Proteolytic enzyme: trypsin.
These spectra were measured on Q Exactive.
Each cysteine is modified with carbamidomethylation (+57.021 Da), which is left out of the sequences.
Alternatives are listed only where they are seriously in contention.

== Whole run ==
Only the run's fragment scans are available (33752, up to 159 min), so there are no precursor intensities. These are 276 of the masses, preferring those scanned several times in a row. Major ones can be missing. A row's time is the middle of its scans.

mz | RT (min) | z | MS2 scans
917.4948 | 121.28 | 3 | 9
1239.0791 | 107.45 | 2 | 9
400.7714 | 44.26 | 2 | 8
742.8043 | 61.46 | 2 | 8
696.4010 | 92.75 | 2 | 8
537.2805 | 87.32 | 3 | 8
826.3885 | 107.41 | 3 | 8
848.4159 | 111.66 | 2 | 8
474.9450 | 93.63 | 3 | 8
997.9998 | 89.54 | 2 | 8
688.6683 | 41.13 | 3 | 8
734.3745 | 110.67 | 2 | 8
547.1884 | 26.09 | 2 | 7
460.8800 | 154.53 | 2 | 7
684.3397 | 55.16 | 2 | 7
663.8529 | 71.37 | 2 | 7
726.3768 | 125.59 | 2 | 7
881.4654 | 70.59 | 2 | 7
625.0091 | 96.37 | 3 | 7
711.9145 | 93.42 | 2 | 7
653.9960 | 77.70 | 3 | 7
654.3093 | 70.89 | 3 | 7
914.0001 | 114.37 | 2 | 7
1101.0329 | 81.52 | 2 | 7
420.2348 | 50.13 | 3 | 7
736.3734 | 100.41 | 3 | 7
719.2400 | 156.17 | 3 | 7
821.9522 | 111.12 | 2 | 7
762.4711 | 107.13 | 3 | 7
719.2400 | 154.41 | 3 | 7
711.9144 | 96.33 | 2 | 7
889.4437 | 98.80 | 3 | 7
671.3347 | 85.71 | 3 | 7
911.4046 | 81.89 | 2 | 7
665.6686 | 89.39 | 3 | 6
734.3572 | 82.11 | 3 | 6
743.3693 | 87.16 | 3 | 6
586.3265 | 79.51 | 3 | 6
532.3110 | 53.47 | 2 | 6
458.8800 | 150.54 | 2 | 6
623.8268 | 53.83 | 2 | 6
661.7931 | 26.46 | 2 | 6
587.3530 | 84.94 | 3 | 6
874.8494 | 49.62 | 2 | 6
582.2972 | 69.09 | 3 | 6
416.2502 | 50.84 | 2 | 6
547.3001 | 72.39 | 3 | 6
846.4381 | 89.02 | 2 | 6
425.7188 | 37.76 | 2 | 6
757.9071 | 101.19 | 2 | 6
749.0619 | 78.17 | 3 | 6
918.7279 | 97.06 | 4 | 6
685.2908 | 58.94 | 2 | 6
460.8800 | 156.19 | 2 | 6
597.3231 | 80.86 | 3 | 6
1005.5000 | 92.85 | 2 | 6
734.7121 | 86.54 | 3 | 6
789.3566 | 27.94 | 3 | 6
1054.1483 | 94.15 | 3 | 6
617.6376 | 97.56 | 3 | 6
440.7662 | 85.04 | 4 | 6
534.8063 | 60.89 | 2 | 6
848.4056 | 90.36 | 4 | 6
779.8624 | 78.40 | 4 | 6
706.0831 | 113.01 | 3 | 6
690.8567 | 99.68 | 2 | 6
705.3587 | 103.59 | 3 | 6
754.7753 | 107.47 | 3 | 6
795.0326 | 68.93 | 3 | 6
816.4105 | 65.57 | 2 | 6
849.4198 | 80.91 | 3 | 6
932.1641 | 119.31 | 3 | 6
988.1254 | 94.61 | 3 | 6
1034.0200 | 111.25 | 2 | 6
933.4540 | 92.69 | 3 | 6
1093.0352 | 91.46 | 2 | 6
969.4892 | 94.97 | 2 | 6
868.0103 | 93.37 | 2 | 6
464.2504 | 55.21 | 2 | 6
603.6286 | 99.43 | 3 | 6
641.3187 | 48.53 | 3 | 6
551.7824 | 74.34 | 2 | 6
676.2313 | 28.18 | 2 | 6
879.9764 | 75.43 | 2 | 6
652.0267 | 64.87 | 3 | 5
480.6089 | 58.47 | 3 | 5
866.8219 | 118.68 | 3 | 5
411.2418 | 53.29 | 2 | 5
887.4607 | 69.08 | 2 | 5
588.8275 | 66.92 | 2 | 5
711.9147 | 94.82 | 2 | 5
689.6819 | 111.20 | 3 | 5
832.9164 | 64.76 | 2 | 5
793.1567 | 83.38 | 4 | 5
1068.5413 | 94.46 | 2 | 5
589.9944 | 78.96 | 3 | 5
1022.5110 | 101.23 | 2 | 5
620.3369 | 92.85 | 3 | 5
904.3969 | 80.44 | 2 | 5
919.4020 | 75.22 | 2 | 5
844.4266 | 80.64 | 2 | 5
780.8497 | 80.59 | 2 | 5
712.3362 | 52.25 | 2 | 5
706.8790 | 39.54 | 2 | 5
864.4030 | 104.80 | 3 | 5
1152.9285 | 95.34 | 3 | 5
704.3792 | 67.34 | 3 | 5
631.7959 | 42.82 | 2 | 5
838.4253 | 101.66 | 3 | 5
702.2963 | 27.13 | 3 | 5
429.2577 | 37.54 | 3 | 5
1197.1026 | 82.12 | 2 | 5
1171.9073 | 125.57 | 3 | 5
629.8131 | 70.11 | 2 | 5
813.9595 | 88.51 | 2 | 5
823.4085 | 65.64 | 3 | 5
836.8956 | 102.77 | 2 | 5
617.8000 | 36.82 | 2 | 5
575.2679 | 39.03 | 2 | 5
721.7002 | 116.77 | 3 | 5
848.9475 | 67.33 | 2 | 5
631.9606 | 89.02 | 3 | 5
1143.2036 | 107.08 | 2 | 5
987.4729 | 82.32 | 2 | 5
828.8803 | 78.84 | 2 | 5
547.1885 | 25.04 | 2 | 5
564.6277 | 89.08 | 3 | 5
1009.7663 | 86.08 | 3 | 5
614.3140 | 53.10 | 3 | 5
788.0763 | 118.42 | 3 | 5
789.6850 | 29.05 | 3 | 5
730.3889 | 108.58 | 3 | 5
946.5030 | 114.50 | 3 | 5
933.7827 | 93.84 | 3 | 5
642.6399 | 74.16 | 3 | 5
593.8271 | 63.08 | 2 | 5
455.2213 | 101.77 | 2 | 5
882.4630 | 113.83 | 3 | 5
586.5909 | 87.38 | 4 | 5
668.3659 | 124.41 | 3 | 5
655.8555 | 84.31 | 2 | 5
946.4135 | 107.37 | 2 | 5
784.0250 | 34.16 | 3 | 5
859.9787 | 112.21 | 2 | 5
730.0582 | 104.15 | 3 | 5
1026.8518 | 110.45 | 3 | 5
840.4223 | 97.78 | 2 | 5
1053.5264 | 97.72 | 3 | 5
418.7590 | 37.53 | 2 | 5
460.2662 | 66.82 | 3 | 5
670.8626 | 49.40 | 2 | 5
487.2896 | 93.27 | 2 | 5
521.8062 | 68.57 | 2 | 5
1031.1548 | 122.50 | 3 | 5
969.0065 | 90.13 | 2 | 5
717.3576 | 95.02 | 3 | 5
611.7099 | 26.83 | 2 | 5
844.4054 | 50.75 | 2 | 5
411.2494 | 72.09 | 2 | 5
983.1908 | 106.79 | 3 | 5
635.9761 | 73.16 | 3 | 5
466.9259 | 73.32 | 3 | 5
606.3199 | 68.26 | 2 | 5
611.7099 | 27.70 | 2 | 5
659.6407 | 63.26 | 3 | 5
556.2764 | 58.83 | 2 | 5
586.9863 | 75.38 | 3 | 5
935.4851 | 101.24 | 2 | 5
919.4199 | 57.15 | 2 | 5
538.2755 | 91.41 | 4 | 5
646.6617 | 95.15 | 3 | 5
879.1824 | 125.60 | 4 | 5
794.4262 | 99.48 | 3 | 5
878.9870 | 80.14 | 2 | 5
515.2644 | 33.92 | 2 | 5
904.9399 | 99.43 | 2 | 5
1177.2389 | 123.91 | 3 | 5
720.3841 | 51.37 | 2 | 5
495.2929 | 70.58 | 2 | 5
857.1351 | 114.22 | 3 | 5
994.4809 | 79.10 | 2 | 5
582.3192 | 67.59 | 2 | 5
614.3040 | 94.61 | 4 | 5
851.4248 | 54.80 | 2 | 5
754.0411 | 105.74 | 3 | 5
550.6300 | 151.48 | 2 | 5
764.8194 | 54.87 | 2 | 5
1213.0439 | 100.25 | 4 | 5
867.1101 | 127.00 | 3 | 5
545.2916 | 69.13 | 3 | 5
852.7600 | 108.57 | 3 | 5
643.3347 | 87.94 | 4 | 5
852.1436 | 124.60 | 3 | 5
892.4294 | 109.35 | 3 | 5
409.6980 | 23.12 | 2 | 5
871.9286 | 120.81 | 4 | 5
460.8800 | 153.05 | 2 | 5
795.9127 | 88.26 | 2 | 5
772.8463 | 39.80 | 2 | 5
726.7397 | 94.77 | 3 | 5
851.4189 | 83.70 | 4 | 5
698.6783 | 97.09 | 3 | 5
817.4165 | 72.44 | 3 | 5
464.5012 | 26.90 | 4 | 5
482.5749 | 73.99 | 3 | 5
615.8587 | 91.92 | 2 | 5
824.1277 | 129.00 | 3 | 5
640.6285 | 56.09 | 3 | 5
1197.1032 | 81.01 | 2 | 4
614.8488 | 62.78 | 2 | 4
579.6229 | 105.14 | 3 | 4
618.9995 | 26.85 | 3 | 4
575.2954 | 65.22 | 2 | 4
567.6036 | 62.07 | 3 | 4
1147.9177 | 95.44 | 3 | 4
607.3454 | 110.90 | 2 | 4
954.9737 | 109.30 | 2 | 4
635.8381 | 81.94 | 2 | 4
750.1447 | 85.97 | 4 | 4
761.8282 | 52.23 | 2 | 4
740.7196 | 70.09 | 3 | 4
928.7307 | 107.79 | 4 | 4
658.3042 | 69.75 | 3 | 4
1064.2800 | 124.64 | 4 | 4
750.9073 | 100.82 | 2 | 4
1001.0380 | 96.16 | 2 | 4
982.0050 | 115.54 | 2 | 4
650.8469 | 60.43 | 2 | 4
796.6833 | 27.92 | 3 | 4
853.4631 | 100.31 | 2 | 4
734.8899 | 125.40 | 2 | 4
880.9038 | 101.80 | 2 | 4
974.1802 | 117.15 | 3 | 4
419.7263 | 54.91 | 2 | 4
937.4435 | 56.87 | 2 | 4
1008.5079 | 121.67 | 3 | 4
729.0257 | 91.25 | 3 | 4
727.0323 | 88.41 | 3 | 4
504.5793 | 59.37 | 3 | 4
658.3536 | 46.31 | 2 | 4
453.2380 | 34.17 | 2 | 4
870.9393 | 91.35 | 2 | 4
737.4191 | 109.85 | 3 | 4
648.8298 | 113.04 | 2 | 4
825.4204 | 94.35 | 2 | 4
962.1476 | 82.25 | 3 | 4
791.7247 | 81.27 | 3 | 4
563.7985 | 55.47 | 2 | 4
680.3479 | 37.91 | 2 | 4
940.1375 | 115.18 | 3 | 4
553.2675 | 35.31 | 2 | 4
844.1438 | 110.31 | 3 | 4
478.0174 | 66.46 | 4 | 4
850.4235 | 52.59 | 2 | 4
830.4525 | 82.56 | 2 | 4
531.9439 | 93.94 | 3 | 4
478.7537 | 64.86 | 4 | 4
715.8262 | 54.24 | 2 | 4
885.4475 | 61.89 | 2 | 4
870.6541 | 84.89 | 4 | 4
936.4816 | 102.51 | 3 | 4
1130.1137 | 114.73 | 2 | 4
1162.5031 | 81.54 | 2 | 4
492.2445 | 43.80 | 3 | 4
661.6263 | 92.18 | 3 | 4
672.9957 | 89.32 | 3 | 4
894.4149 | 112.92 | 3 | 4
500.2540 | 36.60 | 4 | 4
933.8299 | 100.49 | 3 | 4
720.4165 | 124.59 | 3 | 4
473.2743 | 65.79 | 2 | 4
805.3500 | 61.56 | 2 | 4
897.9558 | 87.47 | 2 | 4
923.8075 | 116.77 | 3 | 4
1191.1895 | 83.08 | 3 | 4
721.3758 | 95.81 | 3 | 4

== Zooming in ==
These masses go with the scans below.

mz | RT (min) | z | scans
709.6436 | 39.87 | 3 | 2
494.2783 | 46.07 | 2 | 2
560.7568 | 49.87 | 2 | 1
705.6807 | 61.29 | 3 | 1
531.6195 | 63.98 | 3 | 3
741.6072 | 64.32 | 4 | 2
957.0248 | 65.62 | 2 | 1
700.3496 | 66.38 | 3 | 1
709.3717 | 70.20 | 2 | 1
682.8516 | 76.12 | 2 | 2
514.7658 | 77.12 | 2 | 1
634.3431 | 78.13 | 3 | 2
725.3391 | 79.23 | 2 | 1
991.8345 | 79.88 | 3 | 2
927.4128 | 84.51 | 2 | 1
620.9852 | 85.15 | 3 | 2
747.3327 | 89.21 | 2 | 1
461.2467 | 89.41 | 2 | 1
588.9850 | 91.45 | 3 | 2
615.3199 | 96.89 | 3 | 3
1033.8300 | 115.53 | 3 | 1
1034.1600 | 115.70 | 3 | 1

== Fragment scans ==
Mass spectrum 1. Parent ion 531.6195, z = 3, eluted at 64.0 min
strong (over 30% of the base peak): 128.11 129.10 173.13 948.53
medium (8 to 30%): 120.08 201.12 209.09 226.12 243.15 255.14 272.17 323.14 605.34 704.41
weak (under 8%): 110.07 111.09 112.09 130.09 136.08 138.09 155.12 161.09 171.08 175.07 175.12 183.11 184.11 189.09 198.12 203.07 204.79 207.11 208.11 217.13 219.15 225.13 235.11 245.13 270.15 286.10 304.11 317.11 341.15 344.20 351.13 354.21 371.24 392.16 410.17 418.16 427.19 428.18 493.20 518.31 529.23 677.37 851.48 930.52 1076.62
Possible sequences:
- VTSDNKPFVSFVPR (very strong)
Peak identities:
175.12  y1
272.17  y2
371.24  y3
518.31  y4
605.34  y5
704.41  y6
851.48  y7
948.53  y8
1076.62  y9
201.12  b2
255.14  y2-NH3
354.21  y3-NH3
344.20  y6-NH3(2+)
930.52  y8-H2O
183.11  b2-H2O
270.15  b3-H2O
173.13  a2
161.09  int. TS-CO
171.08  int. TS-H2O
175.07  int. SD-CO
189.09  int. TS
203.07  int. SD
207.11  int. SF-CO
217.13  int. PF-CO
235.11  int. SF
243.15  int. NK
245.13  int. PF
286.10  int. TSD-H2O
304.11  int. TSD
317.11  int. SDN
418.16  int. TSDN
677.37  int. PFVSFV
112.09  imm. R-NH3
120.08  imm. F

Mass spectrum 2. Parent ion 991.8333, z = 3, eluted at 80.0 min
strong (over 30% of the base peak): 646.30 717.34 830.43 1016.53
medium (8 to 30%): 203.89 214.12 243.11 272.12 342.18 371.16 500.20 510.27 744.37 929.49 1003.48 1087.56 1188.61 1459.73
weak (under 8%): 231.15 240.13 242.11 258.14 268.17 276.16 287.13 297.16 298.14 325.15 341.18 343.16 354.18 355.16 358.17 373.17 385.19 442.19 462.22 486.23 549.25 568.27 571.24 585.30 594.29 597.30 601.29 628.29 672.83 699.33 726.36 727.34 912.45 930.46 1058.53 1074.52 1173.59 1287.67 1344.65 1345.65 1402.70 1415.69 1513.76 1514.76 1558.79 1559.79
Possible sequences:
- VNQPASFSVQTNAAVGDVTASVIAPSGEEK (very strong)
Peak identities:
276.16  y2
462.22  y4
549.25  y5
646.30  y6
717.34  y7
830.43  y8
929.49  y9
1016.53  y10
1087.56  y11
1188.61  y12
1287.67  y13
1402.70  y14
1459.73  y15
1558.79  y16
214.12  b2
342.18  b3
510.27  b5
597.30  b6
744.37  b7
1058.53  b10
1344.65  b13
1415.69  b14
1514.76  b15
258.14  y2-H2O
628.29  y6-H2O
699.33  y7-H2O
325.15  b3-NH3
726.36  b7-H2O
727.34  b7-NH3
912.45  b9-H2O
242.11  int. PSG
243.11  int. NQ
272.12  int. VGD
287.13  int. TNA
297.16  int. QPA
343.16  int. AVGD
358.17  int. TNAA
371.16  int. PSGE
373.17  int. GDVT
500.20  int. PSGEE
1345.65  b13+i
1559.79  y16+i

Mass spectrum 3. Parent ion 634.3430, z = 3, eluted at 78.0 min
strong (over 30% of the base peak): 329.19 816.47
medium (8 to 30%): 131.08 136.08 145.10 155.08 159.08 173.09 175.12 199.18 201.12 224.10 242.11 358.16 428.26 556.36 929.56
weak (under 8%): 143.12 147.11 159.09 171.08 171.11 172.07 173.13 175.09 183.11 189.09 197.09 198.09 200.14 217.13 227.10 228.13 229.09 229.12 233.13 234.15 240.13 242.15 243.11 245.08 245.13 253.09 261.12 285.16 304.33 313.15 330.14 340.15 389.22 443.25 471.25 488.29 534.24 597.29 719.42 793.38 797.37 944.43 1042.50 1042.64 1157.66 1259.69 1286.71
Possible sequences:
- ATSAGNLEDLIPYKVPGR (very strong)
Peak identities:
175.12  y1
329.19  y3
428.26  y4
556.36  y5
719.42  y6
816.47  y7
929.56  y8
1042.64  y9
1157.66  y10
1286.71  y11
173.09  b2
155.08  b2-H2O
242.11  b3-H2O
313.15  b4-H2O
145.10  a2
131.08  int. SA-CO
159.08  int. SA
171.08  int. TS-H2O
172.07  int. GN
189.09  int. TS
200.14  int. NL-CO
201.12  int. DL-CO
228.13  int. NL
229.12  int. DL
233.13  int. PY-CO
243.11  int. AGN
245.08  int. ED
261.12  int. PY
285.16  int. GNL
330.14  int. SAGN
340.15  int. LED-H2O
358.16  int. LED
389.22  int. PYK
471.25  int. LEDL
488.29  int. PYKV
136.08  imm. Y

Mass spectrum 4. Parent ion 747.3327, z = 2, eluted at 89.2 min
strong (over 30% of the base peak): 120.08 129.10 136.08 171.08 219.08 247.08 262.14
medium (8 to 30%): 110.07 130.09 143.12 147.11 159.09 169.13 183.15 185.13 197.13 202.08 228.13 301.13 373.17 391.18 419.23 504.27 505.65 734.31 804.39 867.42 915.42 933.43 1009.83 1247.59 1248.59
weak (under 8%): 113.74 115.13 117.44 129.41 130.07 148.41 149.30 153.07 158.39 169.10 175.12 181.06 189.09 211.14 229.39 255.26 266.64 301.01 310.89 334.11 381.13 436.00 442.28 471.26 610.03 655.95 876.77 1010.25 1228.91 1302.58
Possible sequences:
- DMSNLENWLEDK (very strong)
Peak identities:
147.11  y1
262.14  y2
391.18  y3
504.27  y4
804.39  y6
933.43  y7
1247.59  y10
247.08  b2
334.11  b3
129.10  y1-H2O
130.09  y1-NH3
373.17  y3-H2O
915.42  y7-H2O
219.08  a2
159.09  imm. W
1248.59  y10+i

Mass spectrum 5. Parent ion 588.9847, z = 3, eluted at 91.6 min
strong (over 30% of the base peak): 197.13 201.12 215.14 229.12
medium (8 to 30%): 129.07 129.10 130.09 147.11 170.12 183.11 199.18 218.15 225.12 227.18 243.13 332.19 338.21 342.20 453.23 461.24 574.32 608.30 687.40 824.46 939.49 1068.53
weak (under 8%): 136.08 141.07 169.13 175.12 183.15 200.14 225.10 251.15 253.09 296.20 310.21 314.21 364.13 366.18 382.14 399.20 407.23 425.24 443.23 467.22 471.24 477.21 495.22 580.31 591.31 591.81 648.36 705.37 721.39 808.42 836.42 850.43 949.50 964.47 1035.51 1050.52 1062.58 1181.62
Possible sequences:
- EILDLLEDHLIENAK (very strong)
Peak identities:
147.11  y1
218.15  y2
332.19  y3
461.24  y4
574.32  y5
687.40  y6
824.46  y7
939.49  y8
1068.53  y9
1181.62  y10
591.31  y10(2+)
705.37  y12(2+)
243.13  b2
471.24  b4
129.10  y1-H2O
130.09  y1-NH3
200.14  y2-H2O
201.12  y2-NH3
443.23  y4-H2O
1050.52  y9-H2O
225.12  b2-H2O
338.21  b3-H2O
453.23  b4-H2O
215.14  a2
199.18  int. IL-CO
225.10  int. DH-CO
227.18  int. IL
229.12  int. LD
251.15  int. HL
253.09  int. DH
342.20  int. ILD
364.13  int. EDH-H2O
366.18  int. DHL
382.14  int. EDH
495.22  int. LEDH

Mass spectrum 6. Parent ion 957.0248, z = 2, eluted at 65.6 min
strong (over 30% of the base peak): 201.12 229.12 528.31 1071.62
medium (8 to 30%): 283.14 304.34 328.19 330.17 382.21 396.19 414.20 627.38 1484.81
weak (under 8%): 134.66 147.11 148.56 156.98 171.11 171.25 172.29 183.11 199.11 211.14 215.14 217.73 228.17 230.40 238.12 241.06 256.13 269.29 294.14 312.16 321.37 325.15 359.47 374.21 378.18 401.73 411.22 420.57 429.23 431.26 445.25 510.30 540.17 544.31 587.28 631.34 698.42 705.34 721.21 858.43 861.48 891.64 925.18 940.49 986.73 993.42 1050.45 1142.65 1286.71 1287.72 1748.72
Possible sequences:
- VEVTPTGSAPIYAVPGQVK (very strong)
Peak identities:
147.11  y1
431.26  y4
528.31  y5
627.38  y6
698.42  y7
861.48  y8
1071.62  y10
1142.65  y11
1286.71  y13
1484.81  y15
229.12  b2
328.19  b3
429.23  b4
228.17  y2-H2O
411.22  b4-H2O
201.12  a2
171.11  int. AV
199.11  int. TP
211.14  int. PI
238.12  int. PTG-H2O
256.13  int. PTG
283.14  int. PGQ
312.16  int. EVT-H2O
330.17  int. EVT
374.21  int. PIY
382.21  int. VPGQ
414.20  int. PTGSA
445.25  int. APIY
544.31  int. PIYAV
1287.72  y13+i

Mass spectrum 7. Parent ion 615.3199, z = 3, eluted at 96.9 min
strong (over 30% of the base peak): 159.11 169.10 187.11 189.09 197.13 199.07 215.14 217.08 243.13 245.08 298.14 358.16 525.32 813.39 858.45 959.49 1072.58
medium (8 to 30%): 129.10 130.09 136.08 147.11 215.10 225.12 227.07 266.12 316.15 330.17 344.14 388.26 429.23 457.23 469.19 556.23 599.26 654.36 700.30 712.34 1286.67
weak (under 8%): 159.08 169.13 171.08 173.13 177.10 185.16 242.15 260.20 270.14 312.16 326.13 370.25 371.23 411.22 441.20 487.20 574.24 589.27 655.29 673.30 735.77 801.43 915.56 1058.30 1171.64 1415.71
Possible sequences:
- VSELEDVLTGFEHQLK (very strong)
Peak identities:
147.11  y1
260.20  y2
388.26  y3
525.32  y4
654.36  y5
801.43  y6
858.45  y7
959.49  y8
1072.58  y9
1171.64  y10
1286.67  y11
1415.71  y12
187.11  b2
316.15  b3
429.23  b4
673.30  b6
129.10  y1-H2O
130.09  y1-NH3
370.25  y3-H2O
371.23  y3-NH3
169.10  b2-H2O
298.14  b3-H2O
411.22  b4-H2O
655.29  b6-H2O
159.11  a2
159.08  int. TG
189.09  int. SE-CO
197.13  int. LT-H2O
199.07  int. SE-H2O
215.10  int. DV
215.14  int. LT
217.08  int. SE
225.12  int. EL-H2O
227.07  int. ED-H2O
242.15  int. QL
243.13  int. EL
245.08  int. ED
266.12  int. HQ
312.16  int. SEL-H2O
326.13  int. EDV-H2O
330.17  int. SEL
344.14  int. EDV
358.16  int. LED
457.23  int. LEDV
487.20  int. ELED

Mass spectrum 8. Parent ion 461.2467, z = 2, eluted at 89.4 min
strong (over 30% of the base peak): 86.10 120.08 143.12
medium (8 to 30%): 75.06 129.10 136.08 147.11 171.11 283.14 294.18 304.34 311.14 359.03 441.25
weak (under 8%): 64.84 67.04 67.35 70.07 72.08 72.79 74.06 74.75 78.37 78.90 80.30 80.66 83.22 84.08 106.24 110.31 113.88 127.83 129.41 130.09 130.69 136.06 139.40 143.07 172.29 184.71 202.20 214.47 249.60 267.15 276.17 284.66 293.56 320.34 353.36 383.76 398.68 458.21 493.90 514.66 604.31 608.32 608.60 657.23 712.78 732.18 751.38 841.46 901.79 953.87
Possible sequences:
- GIFYFFK (very strong)
Peak identities:
147.11  y1
294.18  y2
441.25  y3
604.31  y4
751.38  y5
171.11  b2
129.10  y1-H2O
130.09  y1-NH3
276.17  y2-H2O
143.12  a2
283.14  int. FY-CO
311.14  int. FY
458.21  int. FYF
84.08  imm. K-NH3
86.10  imm. L/I
120.08  imm. F
136.08  imm. Y

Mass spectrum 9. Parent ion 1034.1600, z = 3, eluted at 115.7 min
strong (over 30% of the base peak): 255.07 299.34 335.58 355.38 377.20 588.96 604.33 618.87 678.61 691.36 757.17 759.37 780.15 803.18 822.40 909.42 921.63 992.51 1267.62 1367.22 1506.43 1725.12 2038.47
Possible sequences:
- WSGSEIVDEMGNIVSGGLSSTGIMSAGVTEK via the M+2 peak (weak)
- WSGSEIVDEMGN[Deamidated]IVSGGLSSTGIMSAGVTEK via the M+1 peak (very weak)
Either deamidation, or the instrument picked a heavier isotope.
Peak identities (first sequence):
377.20  y3
604.33  y6
691.36  y7
822.40  y8
992.51  y10
1267.62  y13
759.37  b7

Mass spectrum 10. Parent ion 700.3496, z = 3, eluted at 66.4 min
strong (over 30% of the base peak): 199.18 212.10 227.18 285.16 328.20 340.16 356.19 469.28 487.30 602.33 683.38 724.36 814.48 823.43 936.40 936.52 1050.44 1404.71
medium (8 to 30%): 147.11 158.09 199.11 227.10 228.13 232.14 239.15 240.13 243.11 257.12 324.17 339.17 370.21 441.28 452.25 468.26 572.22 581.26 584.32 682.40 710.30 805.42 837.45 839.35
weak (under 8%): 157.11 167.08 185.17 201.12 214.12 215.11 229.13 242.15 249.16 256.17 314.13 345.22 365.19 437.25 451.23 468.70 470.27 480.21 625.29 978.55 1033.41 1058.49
Possible sequences:
- VSHLSEAVLLNPEETDMSK (very strong)
Peak identities:
147.11  y1
365.19  y3
480.21  y4
581.26  y5
710.30  y6
839.35  y7
936.40  y8
468.70  y8(2+)
1050.44  y9
324.17  b3
437.25  b4
724.36  b7
823.43  b8
936.52  b9
1033.41  y9-NH3
805.42  b8-H2O
572.22  int. PEETD

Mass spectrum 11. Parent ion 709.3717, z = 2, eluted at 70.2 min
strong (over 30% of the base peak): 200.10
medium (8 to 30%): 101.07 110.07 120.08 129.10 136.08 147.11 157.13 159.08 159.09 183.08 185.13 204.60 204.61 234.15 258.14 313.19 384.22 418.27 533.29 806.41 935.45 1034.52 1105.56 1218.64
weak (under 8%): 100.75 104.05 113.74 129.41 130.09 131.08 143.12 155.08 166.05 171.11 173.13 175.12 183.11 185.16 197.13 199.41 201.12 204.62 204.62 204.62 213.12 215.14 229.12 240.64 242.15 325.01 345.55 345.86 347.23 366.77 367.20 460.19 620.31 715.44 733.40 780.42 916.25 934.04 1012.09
Possible sequences:
- AQIAVECLDALSK (very strong)
Peak identities:
147.11  y1
234.15  y2
347.23  y3
418.27  y4
533.29  y5
806.41  y7
935.45  y8
1034.52  y9
1105.56  y10
1218.64  y11
200.10  b2
313.19  b3
384.22  b4
129.10  y1-H2O
130.09  y1-NH3
183.08  b2-NH3
367.20  b4-NH3
143.12  int. AV-CO
157.13  int. IA-CO
171.11  int. AV
173.13  int. LS-CO
183.11  int. LS-H2O
185.13  int. IA
201.12  int. LS
229.12  int. VE
242.15  int. QI
460.19  int. AVEC
101.07  imm. Q

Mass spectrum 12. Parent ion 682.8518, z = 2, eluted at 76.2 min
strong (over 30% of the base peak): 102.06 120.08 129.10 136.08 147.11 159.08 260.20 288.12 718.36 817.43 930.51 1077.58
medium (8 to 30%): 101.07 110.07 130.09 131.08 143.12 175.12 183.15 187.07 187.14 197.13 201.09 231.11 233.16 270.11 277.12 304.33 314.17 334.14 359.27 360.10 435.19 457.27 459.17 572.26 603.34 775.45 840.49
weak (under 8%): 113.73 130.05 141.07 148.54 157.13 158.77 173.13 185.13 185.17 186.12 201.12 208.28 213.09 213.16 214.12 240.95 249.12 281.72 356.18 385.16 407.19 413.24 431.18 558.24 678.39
Possible sequences:
- TGEFLVDEDVLK (very strong)
Peak identities:
147.11  y1
260.20  y2
359.27  y3
603.34  y5
718.36  y6
817.43  y7
930.51  y8
1077.58  y9
159.08  b2
288.12  b3
435.19  b4
129.10  y1-H2O
130.09  y1-NH3
457.27  y4-NH3
141.07  b2-H2O
270.11  b3-H2O
131.08  a2
407.19  a4
185.17  int. LV-CO
187.07  int. GE
213.16  int. LV
249.12  int. EF-CO
277.12  int. EF
334.14  int. GEF
360.10  int. DED
459.17  int. VDED
102.06  imm. E
120.08  imm. F

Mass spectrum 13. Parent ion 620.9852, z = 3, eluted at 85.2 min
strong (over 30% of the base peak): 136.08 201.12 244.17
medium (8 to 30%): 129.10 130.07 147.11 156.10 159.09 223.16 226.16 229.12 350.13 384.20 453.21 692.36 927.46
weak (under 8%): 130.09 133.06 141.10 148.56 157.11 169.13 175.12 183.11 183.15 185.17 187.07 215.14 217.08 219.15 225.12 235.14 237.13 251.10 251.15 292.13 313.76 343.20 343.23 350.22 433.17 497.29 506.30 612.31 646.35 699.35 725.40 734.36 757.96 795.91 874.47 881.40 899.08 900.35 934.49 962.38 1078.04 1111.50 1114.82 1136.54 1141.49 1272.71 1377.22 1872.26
Possible sequences:
- DIFVHISDIEGEYVPK (very strong)
Peak identities:
147.11  y1
244.17  y2
343.23  y3
506.30  y4
692.36  y6
934.49  y8
1136.54  y10
229.12  b2
612.31  b5
725.40  b6
927.46  b8
129.10  y1-H2O
130.09  y1-NH3
226.16  y2-H2O
201.12  a2
187.07  int. EG
223.16  int. HI-CO
237.13  int. VH
251.15  int. HI
350.13  int. GEY
350.22  int. VHI
384.20  int. FVH
453.21  int. HISD
497.29  int. IFVH
136.08  imm. Y

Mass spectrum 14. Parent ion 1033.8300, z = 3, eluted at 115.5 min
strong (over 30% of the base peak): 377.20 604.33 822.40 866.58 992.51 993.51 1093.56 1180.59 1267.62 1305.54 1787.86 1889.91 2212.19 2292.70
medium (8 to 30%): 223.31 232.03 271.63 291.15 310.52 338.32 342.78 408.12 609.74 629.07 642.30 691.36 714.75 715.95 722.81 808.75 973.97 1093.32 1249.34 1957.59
Possible sequences:
- WSGSEIVDEMGNIVSGGLSSTGIMSAGVTEK via the M+1 peak (strong)
Peak identities:
377.20  y3
604.33  y6
691.36  y7
822.40  y8
992.51  y10
1093.56  y11
1180.59  y12
1267.62  y13
1305.54  b12
993.51  y10+i

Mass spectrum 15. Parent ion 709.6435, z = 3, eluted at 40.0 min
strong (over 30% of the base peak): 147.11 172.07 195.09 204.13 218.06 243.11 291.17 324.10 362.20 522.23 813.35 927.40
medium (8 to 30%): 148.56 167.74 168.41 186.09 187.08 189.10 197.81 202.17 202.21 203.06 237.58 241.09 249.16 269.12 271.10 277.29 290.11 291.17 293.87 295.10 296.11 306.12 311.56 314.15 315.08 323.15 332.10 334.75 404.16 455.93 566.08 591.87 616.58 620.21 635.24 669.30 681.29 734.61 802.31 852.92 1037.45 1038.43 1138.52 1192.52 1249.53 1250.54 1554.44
Possible sequences:
- AANGCYIQGHQNGSFCASGK (very strong)
Peak identities:
147.11  y1
204.13  y2
291.17  y3
362.20  y4
522.23  y5
669.30  y6
813.35  y8
927.40  y9
1192.52  y11
1249.53  y12
314.15  b4
1037.45  y10-H2O
1038.43  y10-NH3
620.21  b6-NH3
172.07  int. NG
186.09  int. AN
195.09  int. GH
218.06  int. GC
243.11  int. QN
296.11  int. CY-CO
323.15  int. QGH
324.10  int. CY
332.10  int. NGC
1250.54  y12+i

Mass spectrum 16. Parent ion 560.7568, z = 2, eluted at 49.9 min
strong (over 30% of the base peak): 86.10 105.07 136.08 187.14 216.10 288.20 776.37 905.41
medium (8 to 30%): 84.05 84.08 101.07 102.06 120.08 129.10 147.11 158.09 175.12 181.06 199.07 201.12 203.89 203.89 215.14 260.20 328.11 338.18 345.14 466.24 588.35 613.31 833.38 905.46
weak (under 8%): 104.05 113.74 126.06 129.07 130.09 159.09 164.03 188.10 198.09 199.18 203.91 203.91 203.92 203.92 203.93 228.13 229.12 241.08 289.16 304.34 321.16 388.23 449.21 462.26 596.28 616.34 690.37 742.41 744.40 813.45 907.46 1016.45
Possible sequences:
- SQEYFQYR (very strong)
Peak identities:
175.12  y1
338.18  y2
466.24  y3
613.31  y4
776.37  y5
905.41  y6
216.10  b2
345.14  b3
158.09  y1-NH3
321.16  y2-NH3
449.21  y3-NH3
596.28  y4-NH3
1016.45  y7-NH3
198.09  b2-H2O
199.07  b2-NH3
328.11  b3-NH3
188.10  a2
84.05  imm. E-H2O
101.07  imm. Q
102.06  imm. E
120.08  imm. F
136.08  imm. Y

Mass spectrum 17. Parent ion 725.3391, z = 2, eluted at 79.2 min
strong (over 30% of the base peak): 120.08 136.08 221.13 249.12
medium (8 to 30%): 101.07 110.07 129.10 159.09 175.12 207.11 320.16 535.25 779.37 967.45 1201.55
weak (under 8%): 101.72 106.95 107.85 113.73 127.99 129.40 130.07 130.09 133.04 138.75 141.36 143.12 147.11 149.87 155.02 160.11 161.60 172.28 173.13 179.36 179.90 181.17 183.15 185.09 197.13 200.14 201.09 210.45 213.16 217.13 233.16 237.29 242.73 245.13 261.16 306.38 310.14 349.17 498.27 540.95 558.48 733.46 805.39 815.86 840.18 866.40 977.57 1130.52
Possible sequences: none found

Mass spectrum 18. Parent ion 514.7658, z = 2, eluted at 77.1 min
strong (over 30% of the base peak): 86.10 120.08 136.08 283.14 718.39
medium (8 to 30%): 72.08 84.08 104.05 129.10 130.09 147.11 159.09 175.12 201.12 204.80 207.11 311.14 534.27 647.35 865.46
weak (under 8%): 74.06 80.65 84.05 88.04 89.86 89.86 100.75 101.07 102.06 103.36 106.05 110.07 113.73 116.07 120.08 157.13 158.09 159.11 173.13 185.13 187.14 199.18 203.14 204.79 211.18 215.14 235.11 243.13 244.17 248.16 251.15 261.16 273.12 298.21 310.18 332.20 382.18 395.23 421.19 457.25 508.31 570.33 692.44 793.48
Possible sequences:
- YFAILMDR (very strong)
Peak identities:
175.12  y1
421.19  y3
534.27  y4
647.35  y5
718.39  y6
865.46  y7
311.14  b2
382.18  b3
158.09  y1-NH3
273.12  y2-NH3
283.14  a2
157.13  int. AI-CO
185.13  int. AI
298.21  int. AIL
332.20  int. FAI
86.10  imm. L/I
88.04  imm. D
104.05  imm. M
120.08  imm. F
136.08  imm. Y

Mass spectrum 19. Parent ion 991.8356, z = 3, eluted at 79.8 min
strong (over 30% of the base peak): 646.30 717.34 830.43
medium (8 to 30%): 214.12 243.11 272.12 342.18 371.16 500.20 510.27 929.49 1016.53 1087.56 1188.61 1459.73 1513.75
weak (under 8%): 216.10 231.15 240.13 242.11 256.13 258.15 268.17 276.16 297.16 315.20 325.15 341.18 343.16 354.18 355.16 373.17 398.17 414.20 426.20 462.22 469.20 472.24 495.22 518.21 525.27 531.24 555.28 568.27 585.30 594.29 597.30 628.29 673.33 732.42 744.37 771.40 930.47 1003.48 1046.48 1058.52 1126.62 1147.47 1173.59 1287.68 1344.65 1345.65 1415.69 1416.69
The same precursor as scan 2 and at about the same time. Shared peaks include that scan's y7, y8, y9, y10, y11, y12, y13 and y15.
Possible sequences:
- VNQPASFSVQTNAAVGDVTASVIAPSGEEK (very strong)
Peak identities:
276.16  y2
462.22  y4
646.30  y6
717.34  y7
830.43  y8
929.49  y9
1016.53  y10
1087.56  y11
1188.61  y12
1287.68  y13
1459.73  y15
214.12  b2
342.18  b3
510.27  b5
597.30  b6
744.37  b7
930.47  b9
1058.52  b10
1344.65  b13
1415.69  b14
258.15  y2-H2O
531.24  y5-H2O
628.29  y6-H2O
325.15  b3-NH3
216.10  int. TN
242.11  int. PSG
243.11  int. NQ
256.13  int. PAS
272.12  int. VGD
297.16  int. QPA
343.16  int. AVGD
371.16  int. PSGE
373.17  int. GDVT
500.20  int. PSGEE
1345.65  b13+i
1416.69  b14+i

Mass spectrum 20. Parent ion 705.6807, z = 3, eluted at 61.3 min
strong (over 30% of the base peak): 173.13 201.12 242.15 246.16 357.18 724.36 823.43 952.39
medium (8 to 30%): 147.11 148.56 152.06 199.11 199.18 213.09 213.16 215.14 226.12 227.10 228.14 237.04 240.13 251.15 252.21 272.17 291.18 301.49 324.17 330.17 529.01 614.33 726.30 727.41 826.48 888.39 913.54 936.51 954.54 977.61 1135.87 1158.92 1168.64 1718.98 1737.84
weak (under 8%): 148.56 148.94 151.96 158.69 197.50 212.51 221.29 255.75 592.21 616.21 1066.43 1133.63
Compared with scan 10, this peptide measures about 15.99 Da heavier. The peaks in common include scan 10's b3, b7, b8, b9 and y1. Moved by the same mass: scan 10's y6 to 726.30, y8 to 952.39, y9 to 1066.43.
Possible sequences:
- VSHLSEAVLLNPEETDM[Oxidation]SK (strong)
Peak identities:
147.11  y1
726.30  y6
952.39  y8
1066.43  y9
324.17  b3
724.36  b7
823.43  b8
936.51  b9
888.39  y8-CH4SO
330.17  int. LSE
Probably mixed in: IQDVQVIGVPDAR (2+, m/z 705.39): b2 242.15, y2 246.16, b3 357.18, y6 614.33, y7 727.41, y8 826.48, y9 954.54, y11 1168.64

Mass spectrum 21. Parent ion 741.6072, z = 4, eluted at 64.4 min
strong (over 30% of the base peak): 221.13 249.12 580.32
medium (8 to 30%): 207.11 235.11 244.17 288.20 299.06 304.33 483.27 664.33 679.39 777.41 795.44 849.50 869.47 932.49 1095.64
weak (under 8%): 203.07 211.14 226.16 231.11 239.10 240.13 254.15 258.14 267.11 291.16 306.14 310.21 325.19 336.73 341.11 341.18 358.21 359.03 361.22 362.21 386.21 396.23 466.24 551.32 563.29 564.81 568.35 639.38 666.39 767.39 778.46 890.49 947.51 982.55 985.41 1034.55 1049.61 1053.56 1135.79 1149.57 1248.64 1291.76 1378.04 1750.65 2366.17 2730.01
Possible sequences:
- TFLGSVSDYCVHHNHCSIAVVPPPNR (strong)
Peak identities:
386.21  y3
483.27  y4
580.32  y5
679.39  y6
778.46  y7
849.50  y8
1049.61  y10
249.12  b2
362.21  b3
466.24  y4-NH3
563.29  y5-NH3
231.11  b2-H2O
221.13  a2
203.07  int. SD
240.13  int. LGS-H2O
258.14  int. LGS

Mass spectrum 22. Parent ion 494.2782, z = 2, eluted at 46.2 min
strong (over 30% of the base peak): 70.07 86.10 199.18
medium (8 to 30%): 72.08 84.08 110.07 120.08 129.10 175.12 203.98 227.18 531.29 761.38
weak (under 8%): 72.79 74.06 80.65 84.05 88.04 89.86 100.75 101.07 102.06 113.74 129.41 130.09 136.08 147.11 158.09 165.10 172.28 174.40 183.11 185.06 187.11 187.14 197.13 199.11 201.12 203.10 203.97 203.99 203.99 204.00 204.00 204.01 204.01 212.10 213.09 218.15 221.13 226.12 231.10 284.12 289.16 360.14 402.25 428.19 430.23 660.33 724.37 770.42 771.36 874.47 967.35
Possible sequences:
- LLTEEINR (very strong)
Peak identities:
175.12  y1
289.16  y2
402.25  y3
531.29  y4
660.33  y5
761.38  y6
874.47  y7
227.18  b2
158.09  y1-NH3
199.18  a2
203.10  int. TE-CO
213.09  int. TE-H2O
231.10  int. TE
360.14  int. TEE
74.06  imm. T
84.05  imm. E-H2O
86.10  imm. L/I
102.06  imm. E

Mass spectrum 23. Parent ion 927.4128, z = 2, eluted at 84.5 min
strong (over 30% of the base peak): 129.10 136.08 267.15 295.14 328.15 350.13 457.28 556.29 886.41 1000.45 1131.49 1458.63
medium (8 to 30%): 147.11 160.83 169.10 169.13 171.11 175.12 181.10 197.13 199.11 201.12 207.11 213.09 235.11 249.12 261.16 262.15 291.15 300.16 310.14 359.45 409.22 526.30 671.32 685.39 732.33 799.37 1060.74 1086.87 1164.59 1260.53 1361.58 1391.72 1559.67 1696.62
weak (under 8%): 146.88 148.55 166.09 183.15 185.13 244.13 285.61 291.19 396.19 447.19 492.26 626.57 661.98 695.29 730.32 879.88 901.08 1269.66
Possible sequences:
- FFTPTEMNSQDFFSR (very strong)
Peak identities:
175.12  y1
262.15  y2
409.22  y3
556.29  y4
671.32  y5
799.37  y6
886.41  y7
1000.45  y8
1131.49  y9
1260.53  y10
1361.58  y11
1458.63  y12
1559.67  y13
295.14  b2
396.19  b3
267.15  a2
171.11  int. TP-CO
181.10  int. TP-H2O
199.11  int. TP
207.11  int. FS-CO
235.11  int. FS
249.12  int. FT
300.16  int. TPT
310.14  int. PTE-H2O
328.15  int. PTE

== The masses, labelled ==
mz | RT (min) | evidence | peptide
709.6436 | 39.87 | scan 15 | AANGCYIQGHQNGSFCASGK
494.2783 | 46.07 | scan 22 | LLTEEINR
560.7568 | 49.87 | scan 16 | SQEYFQYR
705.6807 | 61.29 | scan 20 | VSHLSEAVLLNPEETDM[Oxidation]SK
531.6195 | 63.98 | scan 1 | VTSDNKPFVSFVPR
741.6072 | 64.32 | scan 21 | TFLGSVSDYCVHHNHCSIAVVPPPNR
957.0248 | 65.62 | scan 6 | VEVTPTGSAPIYAVPGQVK
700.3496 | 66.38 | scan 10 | VSHLSEAVLLNPEETDMSK
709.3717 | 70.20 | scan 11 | AQIAVECLDALSK
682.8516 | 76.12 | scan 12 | TGEFLVDEDVLK
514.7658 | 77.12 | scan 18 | YFAILMDR
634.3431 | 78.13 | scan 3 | ATSAGNLEDLIPYKVPGR
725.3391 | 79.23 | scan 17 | no label
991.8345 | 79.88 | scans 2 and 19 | VNQPASFSVQTNAAVGDVTASVIAPSGEEK
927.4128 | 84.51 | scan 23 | FFTPTEMNSQDFFSR
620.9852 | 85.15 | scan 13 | DIFVHISDIEGEYVPK
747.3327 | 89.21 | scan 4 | DMSNLENWLEDK
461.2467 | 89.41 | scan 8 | GIFYFFK
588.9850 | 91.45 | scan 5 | EILDLLEDHLIENAK
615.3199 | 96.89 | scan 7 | VSELEDVLTGFEHQLK
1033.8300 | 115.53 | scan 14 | WSGSEIVDEMGNIVSGGLSSTGIMSAGVTEK via the M+1 peak
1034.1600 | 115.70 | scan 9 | WSGSEIVDEMGNIVSGGLSSTGIMSAGVTEK via the M+2 peak (only a guess)